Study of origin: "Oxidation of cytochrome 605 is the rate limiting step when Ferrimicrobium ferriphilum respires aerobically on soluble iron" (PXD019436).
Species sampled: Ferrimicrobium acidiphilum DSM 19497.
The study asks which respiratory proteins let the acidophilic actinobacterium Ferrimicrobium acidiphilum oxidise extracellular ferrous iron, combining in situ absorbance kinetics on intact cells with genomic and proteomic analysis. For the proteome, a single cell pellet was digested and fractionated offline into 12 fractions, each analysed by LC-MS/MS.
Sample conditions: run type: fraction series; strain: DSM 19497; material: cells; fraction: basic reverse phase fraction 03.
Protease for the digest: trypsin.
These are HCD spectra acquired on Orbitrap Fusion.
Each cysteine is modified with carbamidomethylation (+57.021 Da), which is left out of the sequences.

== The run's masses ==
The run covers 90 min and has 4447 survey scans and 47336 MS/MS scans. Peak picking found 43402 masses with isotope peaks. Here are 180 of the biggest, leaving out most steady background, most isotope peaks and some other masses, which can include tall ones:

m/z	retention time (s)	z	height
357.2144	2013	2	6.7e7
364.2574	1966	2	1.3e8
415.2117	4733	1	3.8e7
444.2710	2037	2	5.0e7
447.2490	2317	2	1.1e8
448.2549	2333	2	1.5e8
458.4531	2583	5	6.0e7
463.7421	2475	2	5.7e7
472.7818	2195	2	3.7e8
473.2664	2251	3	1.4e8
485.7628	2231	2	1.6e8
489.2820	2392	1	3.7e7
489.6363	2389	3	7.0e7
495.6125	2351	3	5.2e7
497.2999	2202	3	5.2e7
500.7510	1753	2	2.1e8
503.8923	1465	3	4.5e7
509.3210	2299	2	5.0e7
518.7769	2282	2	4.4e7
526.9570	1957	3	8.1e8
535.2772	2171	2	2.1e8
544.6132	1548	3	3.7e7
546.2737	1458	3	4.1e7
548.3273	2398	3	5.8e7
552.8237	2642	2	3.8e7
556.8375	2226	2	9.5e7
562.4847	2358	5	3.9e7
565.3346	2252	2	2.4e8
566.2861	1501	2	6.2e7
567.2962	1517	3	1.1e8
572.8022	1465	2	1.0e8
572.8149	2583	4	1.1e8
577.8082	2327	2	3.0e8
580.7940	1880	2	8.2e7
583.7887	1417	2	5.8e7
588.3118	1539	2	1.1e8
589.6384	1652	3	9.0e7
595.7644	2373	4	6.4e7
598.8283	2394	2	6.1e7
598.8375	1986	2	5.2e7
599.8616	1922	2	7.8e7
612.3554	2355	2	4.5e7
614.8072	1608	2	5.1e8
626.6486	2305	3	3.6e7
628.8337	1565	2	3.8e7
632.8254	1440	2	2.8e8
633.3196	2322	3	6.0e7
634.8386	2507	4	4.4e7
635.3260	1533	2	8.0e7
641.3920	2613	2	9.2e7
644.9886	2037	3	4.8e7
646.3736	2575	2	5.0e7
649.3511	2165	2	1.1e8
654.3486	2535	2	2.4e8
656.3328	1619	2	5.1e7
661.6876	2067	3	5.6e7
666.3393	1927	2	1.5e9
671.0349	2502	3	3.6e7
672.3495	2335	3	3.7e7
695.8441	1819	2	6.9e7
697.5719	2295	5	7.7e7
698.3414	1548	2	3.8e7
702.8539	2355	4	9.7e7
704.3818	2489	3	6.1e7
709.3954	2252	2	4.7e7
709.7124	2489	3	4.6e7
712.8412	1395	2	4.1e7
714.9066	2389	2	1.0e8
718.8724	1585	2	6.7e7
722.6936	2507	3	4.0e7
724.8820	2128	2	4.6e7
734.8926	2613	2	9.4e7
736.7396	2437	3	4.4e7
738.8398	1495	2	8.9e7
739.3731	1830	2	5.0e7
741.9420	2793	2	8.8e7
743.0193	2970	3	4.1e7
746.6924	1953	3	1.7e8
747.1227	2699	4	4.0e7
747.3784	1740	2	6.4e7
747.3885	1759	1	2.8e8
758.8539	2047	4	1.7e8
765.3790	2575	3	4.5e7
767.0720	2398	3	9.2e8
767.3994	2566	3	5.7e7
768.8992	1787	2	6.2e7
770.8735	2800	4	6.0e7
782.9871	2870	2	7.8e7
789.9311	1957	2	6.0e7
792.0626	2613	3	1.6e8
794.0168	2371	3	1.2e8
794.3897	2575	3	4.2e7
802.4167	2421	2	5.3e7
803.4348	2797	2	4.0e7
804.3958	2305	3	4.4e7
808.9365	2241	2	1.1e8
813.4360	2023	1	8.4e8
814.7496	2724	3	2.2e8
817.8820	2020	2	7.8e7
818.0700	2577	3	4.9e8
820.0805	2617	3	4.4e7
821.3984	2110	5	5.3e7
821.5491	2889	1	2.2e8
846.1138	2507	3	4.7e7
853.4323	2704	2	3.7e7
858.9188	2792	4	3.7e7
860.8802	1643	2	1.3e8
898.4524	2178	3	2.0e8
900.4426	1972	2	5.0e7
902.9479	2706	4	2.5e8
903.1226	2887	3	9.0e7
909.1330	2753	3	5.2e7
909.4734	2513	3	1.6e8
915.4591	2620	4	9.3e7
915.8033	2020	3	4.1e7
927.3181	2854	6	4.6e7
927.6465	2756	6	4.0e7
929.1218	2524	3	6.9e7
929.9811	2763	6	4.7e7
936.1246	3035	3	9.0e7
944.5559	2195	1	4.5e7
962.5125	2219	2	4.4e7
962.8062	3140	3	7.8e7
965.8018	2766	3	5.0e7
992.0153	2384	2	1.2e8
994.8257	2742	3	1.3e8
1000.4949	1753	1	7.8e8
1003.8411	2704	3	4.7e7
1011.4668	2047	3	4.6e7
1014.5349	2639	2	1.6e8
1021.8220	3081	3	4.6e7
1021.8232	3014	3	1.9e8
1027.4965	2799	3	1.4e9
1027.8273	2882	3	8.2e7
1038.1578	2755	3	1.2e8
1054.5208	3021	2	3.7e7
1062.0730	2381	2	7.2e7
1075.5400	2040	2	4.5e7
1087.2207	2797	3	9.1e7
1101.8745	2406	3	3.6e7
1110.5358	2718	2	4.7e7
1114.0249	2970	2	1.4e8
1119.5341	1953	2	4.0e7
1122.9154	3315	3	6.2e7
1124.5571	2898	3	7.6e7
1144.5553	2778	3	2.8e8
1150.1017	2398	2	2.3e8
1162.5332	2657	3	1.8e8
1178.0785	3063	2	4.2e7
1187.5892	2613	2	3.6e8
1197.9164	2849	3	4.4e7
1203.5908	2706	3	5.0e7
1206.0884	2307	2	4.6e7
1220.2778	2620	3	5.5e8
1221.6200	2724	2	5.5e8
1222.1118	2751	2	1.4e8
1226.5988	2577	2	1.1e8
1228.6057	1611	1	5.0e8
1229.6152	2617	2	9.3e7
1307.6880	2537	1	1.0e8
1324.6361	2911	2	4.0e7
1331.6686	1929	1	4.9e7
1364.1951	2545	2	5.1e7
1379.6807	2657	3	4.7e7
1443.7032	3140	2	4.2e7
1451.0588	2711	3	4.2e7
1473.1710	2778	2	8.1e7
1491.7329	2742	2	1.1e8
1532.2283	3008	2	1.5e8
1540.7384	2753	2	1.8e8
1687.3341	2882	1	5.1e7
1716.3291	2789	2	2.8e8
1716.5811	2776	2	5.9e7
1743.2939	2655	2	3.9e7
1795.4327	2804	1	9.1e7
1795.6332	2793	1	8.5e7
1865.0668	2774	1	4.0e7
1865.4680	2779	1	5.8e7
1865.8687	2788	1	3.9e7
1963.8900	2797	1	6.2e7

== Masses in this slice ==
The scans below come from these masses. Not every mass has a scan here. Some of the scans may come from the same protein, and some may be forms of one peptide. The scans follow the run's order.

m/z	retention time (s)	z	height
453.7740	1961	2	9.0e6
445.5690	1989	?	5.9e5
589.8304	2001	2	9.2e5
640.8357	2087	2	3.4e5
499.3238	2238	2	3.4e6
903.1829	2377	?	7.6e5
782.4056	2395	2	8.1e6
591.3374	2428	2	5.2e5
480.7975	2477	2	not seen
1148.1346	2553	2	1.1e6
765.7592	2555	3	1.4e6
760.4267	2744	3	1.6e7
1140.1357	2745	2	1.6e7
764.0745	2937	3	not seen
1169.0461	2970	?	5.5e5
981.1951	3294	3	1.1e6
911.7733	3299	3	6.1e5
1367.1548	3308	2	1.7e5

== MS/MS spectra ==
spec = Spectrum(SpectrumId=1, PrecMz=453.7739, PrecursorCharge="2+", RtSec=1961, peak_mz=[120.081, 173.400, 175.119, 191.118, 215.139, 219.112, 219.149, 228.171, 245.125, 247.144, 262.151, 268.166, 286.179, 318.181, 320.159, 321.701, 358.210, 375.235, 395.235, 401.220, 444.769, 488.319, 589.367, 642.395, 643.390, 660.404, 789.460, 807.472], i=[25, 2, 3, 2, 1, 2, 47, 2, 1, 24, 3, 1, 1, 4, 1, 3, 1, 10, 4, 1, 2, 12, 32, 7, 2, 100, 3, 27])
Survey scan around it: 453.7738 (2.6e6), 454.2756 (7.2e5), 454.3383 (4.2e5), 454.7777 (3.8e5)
Top hit: VFATLISR
Probability correct: 0.99
Other contenders: -
Fragment ions: 120.081 -> imm. F, 175.119 -> y1, 191.118 -> int FA-CO, 215.139 -> int TL, 219.112 -> int FA, 219.149 -> a2, 245.125 -> y2-NH3, 247.144 -> b2, 262.151 -> y2, 286.179 -> y5-H2O++, 318.181 -> b3, 320.159 -> int FAT, 321.701 -> y6-H2O++, 358.210 -> y3-NH3, 375.235 -> y3, 395.235 -> y7-H2O++, 401.220 -> b4-H2O, 444.769 -> precursor-H2O++, 488.319 -> y4, 589.367 -> y5, 642.395 -> y6-H2O, 660.404 -> y6, 789.460 -> y7-H2O, 807.472 -> y7

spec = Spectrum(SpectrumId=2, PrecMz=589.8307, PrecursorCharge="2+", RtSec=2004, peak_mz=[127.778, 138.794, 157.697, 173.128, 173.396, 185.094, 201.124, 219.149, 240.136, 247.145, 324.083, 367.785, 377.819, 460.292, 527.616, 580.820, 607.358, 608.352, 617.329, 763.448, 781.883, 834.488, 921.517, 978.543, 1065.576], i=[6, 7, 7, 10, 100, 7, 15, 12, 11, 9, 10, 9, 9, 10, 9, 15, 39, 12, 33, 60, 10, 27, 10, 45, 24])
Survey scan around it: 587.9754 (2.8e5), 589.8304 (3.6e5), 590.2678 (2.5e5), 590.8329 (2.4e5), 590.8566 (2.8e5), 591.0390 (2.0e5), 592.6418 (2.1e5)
Top hit: LSGSAGVFTAIR
Probability correct: 0.99
Other contenders: -
Fragment ions: 173.128 -> a2, 201.124 -> b2, 219.149 -> int VF-CO, 240.136 -> b3-H2O, 247.145 -> int VF, 460.292 -> y4, 580.820 -> precursor-H2O++, 607.358 -> y5, 763.448 -> y7, 834.488 -> y8, 921.517 -> y9, 978.543 -> y10, 1065.576 -> y11

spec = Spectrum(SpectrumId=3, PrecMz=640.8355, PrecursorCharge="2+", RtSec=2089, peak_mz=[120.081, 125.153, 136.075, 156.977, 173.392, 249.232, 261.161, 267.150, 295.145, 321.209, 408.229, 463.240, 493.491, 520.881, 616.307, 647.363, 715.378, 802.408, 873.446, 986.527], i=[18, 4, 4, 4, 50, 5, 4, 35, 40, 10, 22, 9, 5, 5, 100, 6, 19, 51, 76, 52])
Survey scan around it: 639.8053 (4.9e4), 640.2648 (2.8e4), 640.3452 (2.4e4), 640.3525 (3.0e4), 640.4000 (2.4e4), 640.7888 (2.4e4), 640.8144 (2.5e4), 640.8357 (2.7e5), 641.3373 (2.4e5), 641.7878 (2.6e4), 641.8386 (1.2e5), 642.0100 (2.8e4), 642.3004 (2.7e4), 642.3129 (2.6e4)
Top hit: FFLASVPSQ[+0.9840]QR
Probability correct: 0.55
Other contenders: FFLASVPSQQ[+0.9840]R, probability 0.40
Positional isomers that this scan does not fully resolve.
Fragment ions, taking the likeliest candidate: 120.081 -> imm. F, 261.161 -> int FL, 267.150 -> a2, 295.145 -> b2, 408.229 -> b3, 616.307 -> y5, 647.363 -> b6-H2O, 715.378 -> y6, 802.408 -> y7, 873.446 -> y8, 986.527 -> y9

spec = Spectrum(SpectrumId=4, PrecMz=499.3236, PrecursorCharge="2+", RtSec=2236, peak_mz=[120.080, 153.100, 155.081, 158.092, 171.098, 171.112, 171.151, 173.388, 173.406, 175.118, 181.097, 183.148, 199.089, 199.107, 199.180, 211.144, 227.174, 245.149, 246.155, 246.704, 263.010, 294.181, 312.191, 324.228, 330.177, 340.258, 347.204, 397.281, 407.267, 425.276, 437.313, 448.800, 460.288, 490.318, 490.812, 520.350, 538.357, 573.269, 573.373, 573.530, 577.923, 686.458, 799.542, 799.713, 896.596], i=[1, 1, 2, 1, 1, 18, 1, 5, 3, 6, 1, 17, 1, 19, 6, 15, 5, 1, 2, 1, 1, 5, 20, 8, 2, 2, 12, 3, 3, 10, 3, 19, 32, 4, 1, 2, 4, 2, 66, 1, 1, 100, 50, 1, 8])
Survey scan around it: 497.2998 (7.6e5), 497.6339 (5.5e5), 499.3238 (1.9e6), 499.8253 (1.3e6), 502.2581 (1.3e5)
Top hit: TPILLLTAR
Probability correct: 0.99
Other contenders: -
Fragment ions: 158.092 -> y1-NH3, 171.112 -> a2, 175.118 -> y1, 181.097 -> b2-H2O, 183.148 -> int PI-CO, 199.107 -> b2, 199.180 -> int IL-CO, 211.144 -> int PI, 227.174 -> int IL, 246.155 -> y2, 294.181 -> b3-H2O, 312.191 -> b3, 324.228 -> int PIL, 330.177 -> y3-NH3, 340.258 -> int ILL, 347.204 -> y3, 397.281 -> a4, 407.267 -> b4-H2O, 425.276 -> b4, 437.313 -> int PILL, 448.800 -> y8++, 460.288 -> y4, 490.318 -> precursor-H2O++, 490.812 -> precursor-NH3++, 520.350 -> b5-H2O, 538.357 -> b5, 573.373 -> y5, 686.458 -> y6, 799.542 -> y7, 896.596 -> y8

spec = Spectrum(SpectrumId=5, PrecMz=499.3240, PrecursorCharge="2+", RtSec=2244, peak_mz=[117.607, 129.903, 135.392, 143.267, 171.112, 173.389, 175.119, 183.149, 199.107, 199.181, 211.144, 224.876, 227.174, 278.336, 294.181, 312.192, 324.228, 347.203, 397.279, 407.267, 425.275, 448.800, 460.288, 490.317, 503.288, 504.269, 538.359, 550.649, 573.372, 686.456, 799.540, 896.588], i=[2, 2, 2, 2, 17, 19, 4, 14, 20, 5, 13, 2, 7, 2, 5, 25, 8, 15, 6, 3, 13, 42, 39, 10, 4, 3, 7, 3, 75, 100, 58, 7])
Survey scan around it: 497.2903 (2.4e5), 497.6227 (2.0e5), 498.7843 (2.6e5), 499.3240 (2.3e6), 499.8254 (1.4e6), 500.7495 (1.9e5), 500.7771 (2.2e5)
The same precursor as scan 4 and at about the same time. Shared peaks include that scan's y1, y3, y4, y5, y6, y7, y8 and y8++.
Top hit: TPILLLTAR
Probability correct: 0.99
Other contenders: -
Fragment ions: 171.112 -> a2, 175.119 -> y1, 183.149 -> int PI-CO, 199.107 -> b2, 199.181 -> int IL-CO, 211.144 -> int PI, 227.174 -> int IL, 294.181 -> b3-H2O, 312.192 -> b3, 324.228 -> int PIL, 347.203 -> y3, 397.279 -> a4, 407.267 -> b4-H2O, 425.275 -> b4, 448.800 -> y8++, 460.288 -> y4, 490.317 -> precursor-H2O++, 538.359 -> b5, 573.372 -> y5, 686.456 -> y6, 799.540 -> y7, 896.588 -> y8

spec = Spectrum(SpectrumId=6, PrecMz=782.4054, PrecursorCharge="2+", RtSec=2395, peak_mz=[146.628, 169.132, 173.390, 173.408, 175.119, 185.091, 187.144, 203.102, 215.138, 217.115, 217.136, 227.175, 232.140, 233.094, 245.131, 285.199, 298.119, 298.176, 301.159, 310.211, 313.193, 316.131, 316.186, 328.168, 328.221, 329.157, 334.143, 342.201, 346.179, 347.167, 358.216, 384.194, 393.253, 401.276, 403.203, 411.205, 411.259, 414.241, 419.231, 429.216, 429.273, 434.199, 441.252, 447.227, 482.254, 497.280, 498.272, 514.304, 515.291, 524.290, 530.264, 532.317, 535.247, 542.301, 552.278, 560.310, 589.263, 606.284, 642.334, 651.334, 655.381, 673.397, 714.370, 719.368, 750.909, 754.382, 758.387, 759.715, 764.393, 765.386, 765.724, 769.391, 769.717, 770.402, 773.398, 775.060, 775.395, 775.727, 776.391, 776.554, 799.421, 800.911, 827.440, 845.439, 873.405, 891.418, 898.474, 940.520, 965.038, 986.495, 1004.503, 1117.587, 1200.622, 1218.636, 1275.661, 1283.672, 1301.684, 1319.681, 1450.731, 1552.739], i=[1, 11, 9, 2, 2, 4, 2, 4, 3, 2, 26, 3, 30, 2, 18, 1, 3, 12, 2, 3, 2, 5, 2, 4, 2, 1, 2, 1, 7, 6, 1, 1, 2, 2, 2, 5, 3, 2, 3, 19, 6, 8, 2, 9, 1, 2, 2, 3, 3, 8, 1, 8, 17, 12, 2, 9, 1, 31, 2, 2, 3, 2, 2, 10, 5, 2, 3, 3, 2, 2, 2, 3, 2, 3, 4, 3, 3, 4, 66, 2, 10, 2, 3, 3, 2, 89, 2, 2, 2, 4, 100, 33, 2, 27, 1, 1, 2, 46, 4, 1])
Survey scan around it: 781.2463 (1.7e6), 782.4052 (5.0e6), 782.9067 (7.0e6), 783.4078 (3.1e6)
Top hit: IMTTLLN[+0.9840]GLATSN[+0.9840]GR
Probability correct: 0.99
Other contenders: -
Fragment ions: 175.119 -> y1, 185.091 -> int TT-H2O, 187.144 -> int TL-CO, 203.102 -> int TT, 215.138 -> int TL, 217.136 -> a2, 227.175 -> int LL, 232.140 -> y2, 233.094 -> int MT, 245.131 -> b2, 298.176 -> int TTL-H2O, 310.211 -> int TLL-H2O, 316.131 -> int MTT-H2O, 316.186 -> int TTL, 328.168 -> b3-H2O, 328.221 -> int TLL, 329.157 -> y3-H2O, 334.143 -> int MTT, 342.201 -> int LLN[+0.9840], 346.179 -> b3, 347.167 -> y3, 419.231 -> a4, 429.216 -> b4-H2O, 429.273 -> int TTLL, 434.199 -> y4, 447.227 -> b4, 532.317 -> a5, 535.247 -> y5, 542.301 -> b5-H2O, 560.310 -> b5, 589.263 -> y6-NH3, 606.284 -> y6, 651.334 -> y13-H2O++, 655.381 -> b6-H2O, 673.397 -> b6, 719.368 -> y7, 758.387 -> y8-H2O, 770.402 -> b7-H2O, 773.398 -> precursor-H2O++, 776.391 -> y8, 827.440 -> b8-H2O, 845.439 -> b8, 873.405 -> y9-H2O, 891.418 -> y9, 940.520 -> b9-H2O, 986.495 -> y10-H2O, 1004.503 -> y10, 1117.587 -> y11, 1200.622 -> b12-NH3, 1218.636 -> y12, 1301.684 -> y13-H2O, 1319.681 -> y13, 1450.731 -> y14

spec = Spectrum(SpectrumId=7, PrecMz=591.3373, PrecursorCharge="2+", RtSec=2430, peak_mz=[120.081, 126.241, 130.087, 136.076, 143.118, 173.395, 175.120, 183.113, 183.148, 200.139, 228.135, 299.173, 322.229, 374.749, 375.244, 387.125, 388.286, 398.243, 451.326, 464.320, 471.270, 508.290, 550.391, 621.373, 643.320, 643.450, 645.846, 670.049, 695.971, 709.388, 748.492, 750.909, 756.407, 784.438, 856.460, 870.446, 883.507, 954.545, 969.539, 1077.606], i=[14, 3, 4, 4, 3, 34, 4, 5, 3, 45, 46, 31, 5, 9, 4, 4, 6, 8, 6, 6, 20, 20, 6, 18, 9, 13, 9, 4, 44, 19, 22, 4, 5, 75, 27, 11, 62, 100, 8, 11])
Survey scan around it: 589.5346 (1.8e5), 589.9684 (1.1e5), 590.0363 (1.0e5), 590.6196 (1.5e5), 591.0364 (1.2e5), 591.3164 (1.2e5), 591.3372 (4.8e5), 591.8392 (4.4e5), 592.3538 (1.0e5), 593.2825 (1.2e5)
Top hit: NLAVYIGYLR
Probability correct: 0.99
Other contenders: -
Fragment ions: 136.076 -> imm. Y, 175.120 -> y1, 200.139 -> a2, 228.135 -> b2, 299.173 -> b3, 398.243 -> b4, 508.290 -> y4, 621.373 -> y5, 784.438 -> y6, 883.507 -> y7, 954.545 -> y8

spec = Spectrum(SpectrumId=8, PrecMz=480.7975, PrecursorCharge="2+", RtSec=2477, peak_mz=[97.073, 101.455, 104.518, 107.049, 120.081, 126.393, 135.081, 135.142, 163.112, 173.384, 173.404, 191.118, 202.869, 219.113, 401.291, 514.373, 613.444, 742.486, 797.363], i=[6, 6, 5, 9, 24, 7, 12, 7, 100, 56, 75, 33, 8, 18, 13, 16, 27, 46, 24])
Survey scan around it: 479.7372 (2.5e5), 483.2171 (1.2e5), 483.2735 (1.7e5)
Top hit: AFEVLLLR
Probability correct: 0.99
Other contenders: -
Fragment ions: 120.081 -> imm. F, 191.118 -> a2, 219.113 -> b2, 401.291 -> y3, 514.373 -> y4, 613.444 -> y5, 742.486 -> y6

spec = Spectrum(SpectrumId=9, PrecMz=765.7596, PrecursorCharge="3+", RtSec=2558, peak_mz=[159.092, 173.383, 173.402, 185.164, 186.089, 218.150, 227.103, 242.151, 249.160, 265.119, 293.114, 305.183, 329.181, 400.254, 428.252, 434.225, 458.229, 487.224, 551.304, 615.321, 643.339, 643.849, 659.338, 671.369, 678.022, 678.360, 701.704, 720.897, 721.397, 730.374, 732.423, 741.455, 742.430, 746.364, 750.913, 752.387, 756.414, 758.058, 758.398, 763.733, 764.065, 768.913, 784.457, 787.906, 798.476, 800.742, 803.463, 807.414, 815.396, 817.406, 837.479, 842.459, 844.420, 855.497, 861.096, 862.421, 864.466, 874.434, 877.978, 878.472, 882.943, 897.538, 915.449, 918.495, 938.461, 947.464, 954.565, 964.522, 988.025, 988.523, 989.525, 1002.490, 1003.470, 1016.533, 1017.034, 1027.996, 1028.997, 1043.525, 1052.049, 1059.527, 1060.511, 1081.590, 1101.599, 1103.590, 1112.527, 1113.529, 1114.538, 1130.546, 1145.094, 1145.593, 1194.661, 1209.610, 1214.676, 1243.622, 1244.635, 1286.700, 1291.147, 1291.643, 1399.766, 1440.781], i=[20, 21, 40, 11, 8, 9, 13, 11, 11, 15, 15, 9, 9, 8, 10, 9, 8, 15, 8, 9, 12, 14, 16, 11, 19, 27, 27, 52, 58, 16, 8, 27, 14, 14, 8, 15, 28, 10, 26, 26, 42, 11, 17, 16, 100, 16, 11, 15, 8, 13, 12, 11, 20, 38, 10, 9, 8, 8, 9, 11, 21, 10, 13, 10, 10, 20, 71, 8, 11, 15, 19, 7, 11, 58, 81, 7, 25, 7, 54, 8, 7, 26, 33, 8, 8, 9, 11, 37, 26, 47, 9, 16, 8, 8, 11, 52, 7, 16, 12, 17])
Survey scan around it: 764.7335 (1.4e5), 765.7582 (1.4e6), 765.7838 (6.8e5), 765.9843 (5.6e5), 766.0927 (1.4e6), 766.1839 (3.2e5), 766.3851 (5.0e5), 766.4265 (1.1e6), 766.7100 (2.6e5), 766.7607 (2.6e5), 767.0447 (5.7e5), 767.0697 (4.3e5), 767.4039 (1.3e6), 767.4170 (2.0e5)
Top hit: IVGSAVSGLAPEIM[+15.9949]GVGPIEAIAK
Probability correct: 0.90
Other contenders: -
Fragment ions: 185.164 -> a2, 218.150 -> y2, 242.151 -> int GLA, 329.181 -> int SGLA, 400.254 -> a5, 428.252 -> b5, 487.224 -> int PEIM[+15.9949], 551.304 -> y11++, 671.369 -> b8, 720.897 -> y14++, 721.397 -> y14++ 13C, 741.455 -> y7, 756.414 -> y15++, 784.457 -> b9, 798.476 -> y8, 837.479 -> b10-H2O, 855.497 -> b10, 897.538 -> y9, 954.565 -> y10, 1081.590 -> b12, 1101.599 -> y11, 1194.661 -> b13, 1214.676 -> y12, 1440.781 -> y14

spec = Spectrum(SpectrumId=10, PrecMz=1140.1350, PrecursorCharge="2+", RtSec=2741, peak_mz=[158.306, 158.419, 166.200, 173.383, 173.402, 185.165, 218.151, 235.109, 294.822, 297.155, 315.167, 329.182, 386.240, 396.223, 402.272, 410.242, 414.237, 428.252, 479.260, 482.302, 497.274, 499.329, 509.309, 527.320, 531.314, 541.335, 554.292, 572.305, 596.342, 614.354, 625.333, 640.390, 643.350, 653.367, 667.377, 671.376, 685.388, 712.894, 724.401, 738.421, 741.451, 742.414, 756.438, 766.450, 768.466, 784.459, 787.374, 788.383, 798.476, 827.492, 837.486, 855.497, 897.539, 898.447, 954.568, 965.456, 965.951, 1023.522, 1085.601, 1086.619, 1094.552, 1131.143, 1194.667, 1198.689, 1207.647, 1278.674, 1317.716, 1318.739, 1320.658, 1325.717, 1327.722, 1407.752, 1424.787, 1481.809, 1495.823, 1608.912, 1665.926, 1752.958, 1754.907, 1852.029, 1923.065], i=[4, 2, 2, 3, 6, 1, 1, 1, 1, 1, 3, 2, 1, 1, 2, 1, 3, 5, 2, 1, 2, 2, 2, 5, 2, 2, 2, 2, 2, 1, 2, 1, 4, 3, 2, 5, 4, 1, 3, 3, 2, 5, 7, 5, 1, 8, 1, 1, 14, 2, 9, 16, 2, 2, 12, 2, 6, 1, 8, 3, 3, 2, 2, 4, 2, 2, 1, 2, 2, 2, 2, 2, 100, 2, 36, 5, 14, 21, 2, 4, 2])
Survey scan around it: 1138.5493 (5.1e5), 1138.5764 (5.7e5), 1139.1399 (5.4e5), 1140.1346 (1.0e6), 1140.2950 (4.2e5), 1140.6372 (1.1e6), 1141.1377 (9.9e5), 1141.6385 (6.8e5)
Compared with scan 9, this peptide measures about 16.00 Da lighter. Shared peaks include that scan's b9, b10, b13, y2, y7, y8, y9 and y10. Moved by the same mass, divided by the ion's charge: scan 9's y11 to 1085.601, y12 to 1198.689, y14 to 1424.787, y14++ to 712.894.
Top hit: IVGSAVSGLAPEIMGVGPIEAIAK
Probability correct: 0.99
Other contenders: -
Fragment ions: 185.165 -> a2, 218.151 -> y2, 315.167 -> int VGSA, 329.182 -> int SGLA, 402.272 -> y4, 410.242 -> b5-H2O, 428.252 -> b5, 499.329 -> a6, 509.309 -> b6-H2O, 527.320 -> b6, 531.314 -> y5, 596.342 -> b7-H2O, 614.354 -> b7, 653.367 -> b8-H2O, 671.376 -> b8, 712.894 -> y14++, 741.451 -> y7, 766.450 -> b9-H2O, 784.459 -> b9, 798.476 -> y8, 837.486 -> b10-H2O, 855.497 -> b10, 897.539 -> y9, 954.568 -> y10, 1085.601 -> y11, 1131.143 -> precursor-H2O++, 1194.667 -> b13, 1198.689 -> y12, 1325.717 -> b14, 1327.722 -> y13, 1407.752 -> y14-NH3, 1424.787 -> y14, 1481.809 -> b16, 1495.823 -> y15, 1608.912 -> y16, 1665.926 -> y17, 1752.958 -> y18, 1852.029 -> y19, 1923.065 -> y20

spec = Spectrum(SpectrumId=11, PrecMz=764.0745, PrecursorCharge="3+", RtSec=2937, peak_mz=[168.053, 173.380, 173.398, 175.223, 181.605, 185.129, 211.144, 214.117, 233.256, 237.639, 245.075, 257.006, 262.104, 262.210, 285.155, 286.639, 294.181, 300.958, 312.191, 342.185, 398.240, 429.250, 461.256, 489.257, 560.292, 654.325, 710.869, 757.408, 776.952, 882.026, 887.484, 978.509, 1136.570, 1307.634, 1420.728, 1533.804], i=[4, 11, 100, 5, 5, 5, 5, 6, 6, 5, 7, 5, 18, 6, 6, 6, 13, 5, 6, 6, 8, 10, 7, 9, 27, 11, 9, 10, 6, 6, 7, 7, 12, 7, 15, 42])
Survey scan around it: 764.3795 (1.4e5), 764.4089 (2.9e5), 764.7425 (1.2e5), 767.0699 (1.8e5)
Top hit: AAAALASGFFDREILPITLADQ
Probability correct: 0.90
Other contenders: -
Fragment ions: 214.117 -> b3, 245.075 -> y2-NH3, 262.104 -> y2, 285.155 -> b4, 294.181 -> int PIT-H2O, 312.191 -> int PIT, 398.240 -> b5, 654.325 -> b13++, 710.869 -> b14++, 757.408 -> y7, 1307.634 -> b13, 1420.728 -> b14, 1533.804 -> b15

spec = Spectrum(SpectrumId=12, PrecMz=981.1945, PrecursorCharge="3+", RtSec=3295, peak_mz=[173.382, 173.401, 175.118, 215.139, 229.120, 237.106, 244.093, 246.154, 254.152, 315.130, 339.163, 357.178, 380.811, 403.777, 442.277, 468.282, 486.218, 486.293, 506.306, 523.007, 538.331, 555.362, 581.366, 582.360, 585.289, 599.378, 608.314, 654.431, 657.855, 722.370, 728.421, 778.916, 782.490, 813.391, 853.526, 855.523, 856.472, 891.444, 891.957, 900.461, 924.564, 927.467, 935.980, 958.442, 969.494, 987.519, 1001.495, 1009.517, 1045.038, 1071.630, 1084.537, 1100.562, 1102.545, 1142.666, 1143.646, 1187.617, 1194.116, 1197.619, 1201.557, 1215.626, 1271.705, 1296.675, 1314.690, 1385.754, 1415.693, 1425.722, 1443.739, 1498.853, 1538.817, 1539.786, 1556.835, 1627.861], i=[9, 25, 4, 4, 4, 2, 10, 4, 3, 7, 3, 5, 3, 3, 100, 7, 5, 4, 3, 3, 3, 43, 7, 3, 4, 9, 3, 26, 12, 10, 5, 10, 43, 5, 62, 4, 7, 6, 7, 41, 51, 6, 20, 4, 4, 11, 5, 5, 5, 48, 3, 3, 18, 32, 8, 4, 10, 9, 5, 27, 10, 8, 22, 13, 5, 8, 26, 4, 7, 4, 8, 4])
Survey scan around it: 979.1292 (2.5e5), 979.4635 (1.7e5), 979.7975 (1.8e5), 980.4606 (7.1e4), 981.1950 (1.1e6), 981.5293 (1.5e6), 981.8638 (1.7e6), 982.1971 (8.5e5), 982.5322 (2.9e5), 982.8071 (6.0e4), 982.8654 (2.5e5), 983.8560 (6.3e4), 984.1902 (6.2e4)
Top hit: LTGLTIEQMDIVELNEAFAAQVLPVAR
Probability correct: 0.99
Other contenders: -
Fragment ions: 175.118 -> y1, 215.139 -> b2, 229.120 -> int DI, 244.093 -> int NE, 246.154 -> y2, 254.152 -> b3-H2O, 315.130 -> int NEA, 357.178 -> int ELN, 442.277 -> y4, 468.282 -> b5-H2O, 486.218 -> int ELNE, 486.293 -> b5, 538.331 -> y5-NH3, 555.362 -> y5, 581.366 -> b6-H2O, 599.378 -> b6, 654.431 -> y6, 728.421 -> b7, 782.490 -> y7, 853.526 -> y8, 856.472 -> b8, 924.564 -> y9, 987.519 -> b9, 1071.630 -> y10, 1084.537 -> b10-H2O, 1102.545 -> b10, 1142.666 -> y11, 1197.619 -> b11-H2O, 1215.626 -> b11, 1271.705 -> y12, 1296.675 -> b12-H2O, 1314.690 -> b12, 1385.754 -> y13, 1425.722 -> b13-H2O, 1443.739 -> b13, 1498.853 -> y14, 1538.817 -> b14-H2O, 1539.786 -> b14-NH3, 1556.835 -> b14, 1627.861 -> y15

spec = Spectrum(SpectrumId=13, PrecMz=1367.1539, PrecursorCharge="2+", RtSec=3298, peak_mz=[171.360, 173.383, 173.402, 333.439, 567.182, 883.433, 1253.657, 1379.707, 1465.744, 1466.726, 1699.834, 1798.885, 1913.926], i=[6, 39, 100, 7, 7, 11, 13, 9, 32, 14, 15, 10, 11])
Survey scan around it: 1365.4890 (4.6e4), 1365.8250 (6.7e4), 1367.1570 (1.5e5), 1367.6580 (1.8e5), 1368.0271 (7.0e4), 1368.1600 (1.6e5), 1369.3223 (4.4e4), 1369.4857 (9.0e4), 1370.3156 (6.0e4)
Top hit: SSDFAQALDVSFPDGISLFFDNVGGK
Probability correct: 0.60
Other contenders: -
Fragment ions: 883.433 -> y8, 1253.657 -> y12, 1465.744 -> y14, 1699.834 -> y16, 1798.885 -> y17, 1913.926 -> y18

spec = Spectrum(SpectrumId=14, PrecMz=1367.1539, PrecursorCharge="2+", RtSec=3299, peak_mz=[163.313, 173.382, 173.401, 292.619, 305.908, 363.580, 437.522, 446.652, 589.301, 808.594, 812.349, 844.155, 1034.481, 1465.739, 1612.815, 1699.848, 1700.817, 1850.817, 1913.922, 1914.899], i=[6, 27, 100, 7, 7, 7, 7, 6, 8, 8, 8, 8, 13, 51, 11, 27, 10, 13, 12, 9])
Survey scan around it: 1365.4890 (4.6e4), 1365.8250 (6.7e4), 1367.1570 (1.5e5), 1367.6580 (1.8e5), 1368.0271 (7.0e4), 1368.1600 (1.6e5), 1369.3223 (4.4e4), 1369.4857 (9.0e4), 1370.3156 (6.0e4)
Top hit: SSDFAQALDVSFPDGISLFFDNVGGK
Probability correct: 0.60
Other contenders: -
Fragment ions: 589.301 -> y6, 1034.481 -> b10, 1465.739 -> y14, 1612.815 -> y15, 1699.848 -> y16, 1913.922 -> y18

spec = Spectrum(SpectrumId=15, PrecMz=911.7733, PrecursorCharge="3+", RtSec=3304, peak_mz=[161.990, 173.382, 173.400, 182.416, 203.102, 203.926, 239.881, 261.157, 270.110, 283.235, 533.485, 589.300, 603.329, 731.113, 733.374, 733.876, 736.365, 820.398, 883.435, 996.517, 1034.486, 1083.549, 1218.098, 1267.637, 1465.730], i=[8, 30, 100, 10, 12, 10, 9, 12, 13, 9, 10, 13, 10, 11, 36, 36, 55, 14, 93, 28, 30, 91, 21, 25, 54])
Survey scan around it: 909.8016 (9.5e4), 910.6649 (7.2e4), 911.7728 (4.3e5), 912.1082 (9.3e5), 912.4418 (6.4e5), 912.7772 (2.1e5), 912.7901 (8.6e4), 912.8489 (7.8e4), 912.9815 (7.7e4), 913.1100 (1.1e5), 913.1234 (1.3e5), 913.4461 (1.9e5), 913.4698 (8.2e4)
Top hit: SSDFAQALDVSFPDGISLFFDNVGGK
Probability correct: 0.90
Other contenders: -
Fragment ions: 261.157 -> y3, 270.110 -> int PDG, 589.300 -> y6, 733.374 -> y14++, 733.876 -> y14++ 13C, 736.365 -> y7, 820.398 -> b8, 883.435 -> y8, 996.517 -> y9, 1034.486 -> b10, 1083.549 -> y10, 1465.730 -> y14

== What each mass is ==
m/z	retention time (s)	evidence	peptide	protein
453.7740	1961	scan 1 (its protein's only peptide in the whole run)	VFATLISR	Undecaprenyl-phosphate mannosyltransferase (A0A0D8FXR4) (rests on one peptide)
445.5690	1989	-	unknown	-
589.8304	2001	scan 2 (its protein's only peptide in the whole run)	LSGSAGVFTAIR	suhB3 (rests on one peptide)
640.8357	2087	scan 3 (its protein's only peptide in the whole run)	FFLASVPSQ[+0.9840]QR (site uncertain)	NUDIX domain protein (A0A0D8FXE7) (rests on one peptide)
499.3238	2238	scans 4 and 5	TPILLLTAR	mprA
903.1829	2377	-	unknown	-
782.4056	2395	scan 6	IMTTLLN[+0.9840]GLATSN[+0.9840]GR	pcaF2
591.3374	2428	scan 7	NLAVYIGYLR	mprA
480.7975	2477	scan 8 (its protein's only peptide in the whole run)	AFEVLLLR	NUDIX domain protein (A0A0D8FXE7) (rests on one peptide)
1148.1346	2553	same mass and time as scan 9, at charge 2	IVGSAVSGLAPEIM[+15.9949]GVGPIEAIAK	pcaF2
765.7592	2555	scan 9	IVGSAVSGLAPEIM[+15.9949]GVGPIEAIAK	pcaF2
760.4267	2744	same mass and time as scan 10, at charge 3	IVGSAVSGLAPEIMGVGPIEAIAK	pcaF2
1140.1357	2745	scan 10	IVGSAVSGLAPEIMGVGPIEAIAK	pcaF2
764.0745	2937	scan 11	AAAALASGFFDREILPITLADQ	pcaF2
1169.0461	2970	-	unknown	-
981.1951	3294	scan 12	LTGLTIEQMDIVELNEAFAAQVLPVAR	pcaF2
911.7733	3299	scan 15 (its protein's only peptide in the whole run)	SSDFAQALDVSFPDGISLFFDNVGGK	yfmJ (rests on one peptide)
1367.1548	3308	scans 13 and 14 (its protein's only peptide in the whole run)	SSDFAQALDVSFPDGISLFFDNVGGK (uncertain)	yfmJ, if the peptide is right (rests on one peptide)

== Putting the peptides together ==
- Scans 3 and 8: 2 peptides of NUDIX domain protein (FEAC_12720, A0A0D8FXE7). These scans cover residues 16-23 and 157-167 of its 274 residues.
- Scans 4, 5 and 7: 2 peptides of Response regulator MprA (mprA, A0A0D8FVA1). These scans cover residues 81-89 and 198-207 of its 232 residues.
- Scans 6, 9, 10, 11 and 12: 4 peptides of Beta-ketoadipyl-CoA thiolase (pcaF2, A0A0D8FSY7). These scans cover residues 183-204, 269-292, 296-322 and 352-366 of its 387 residues.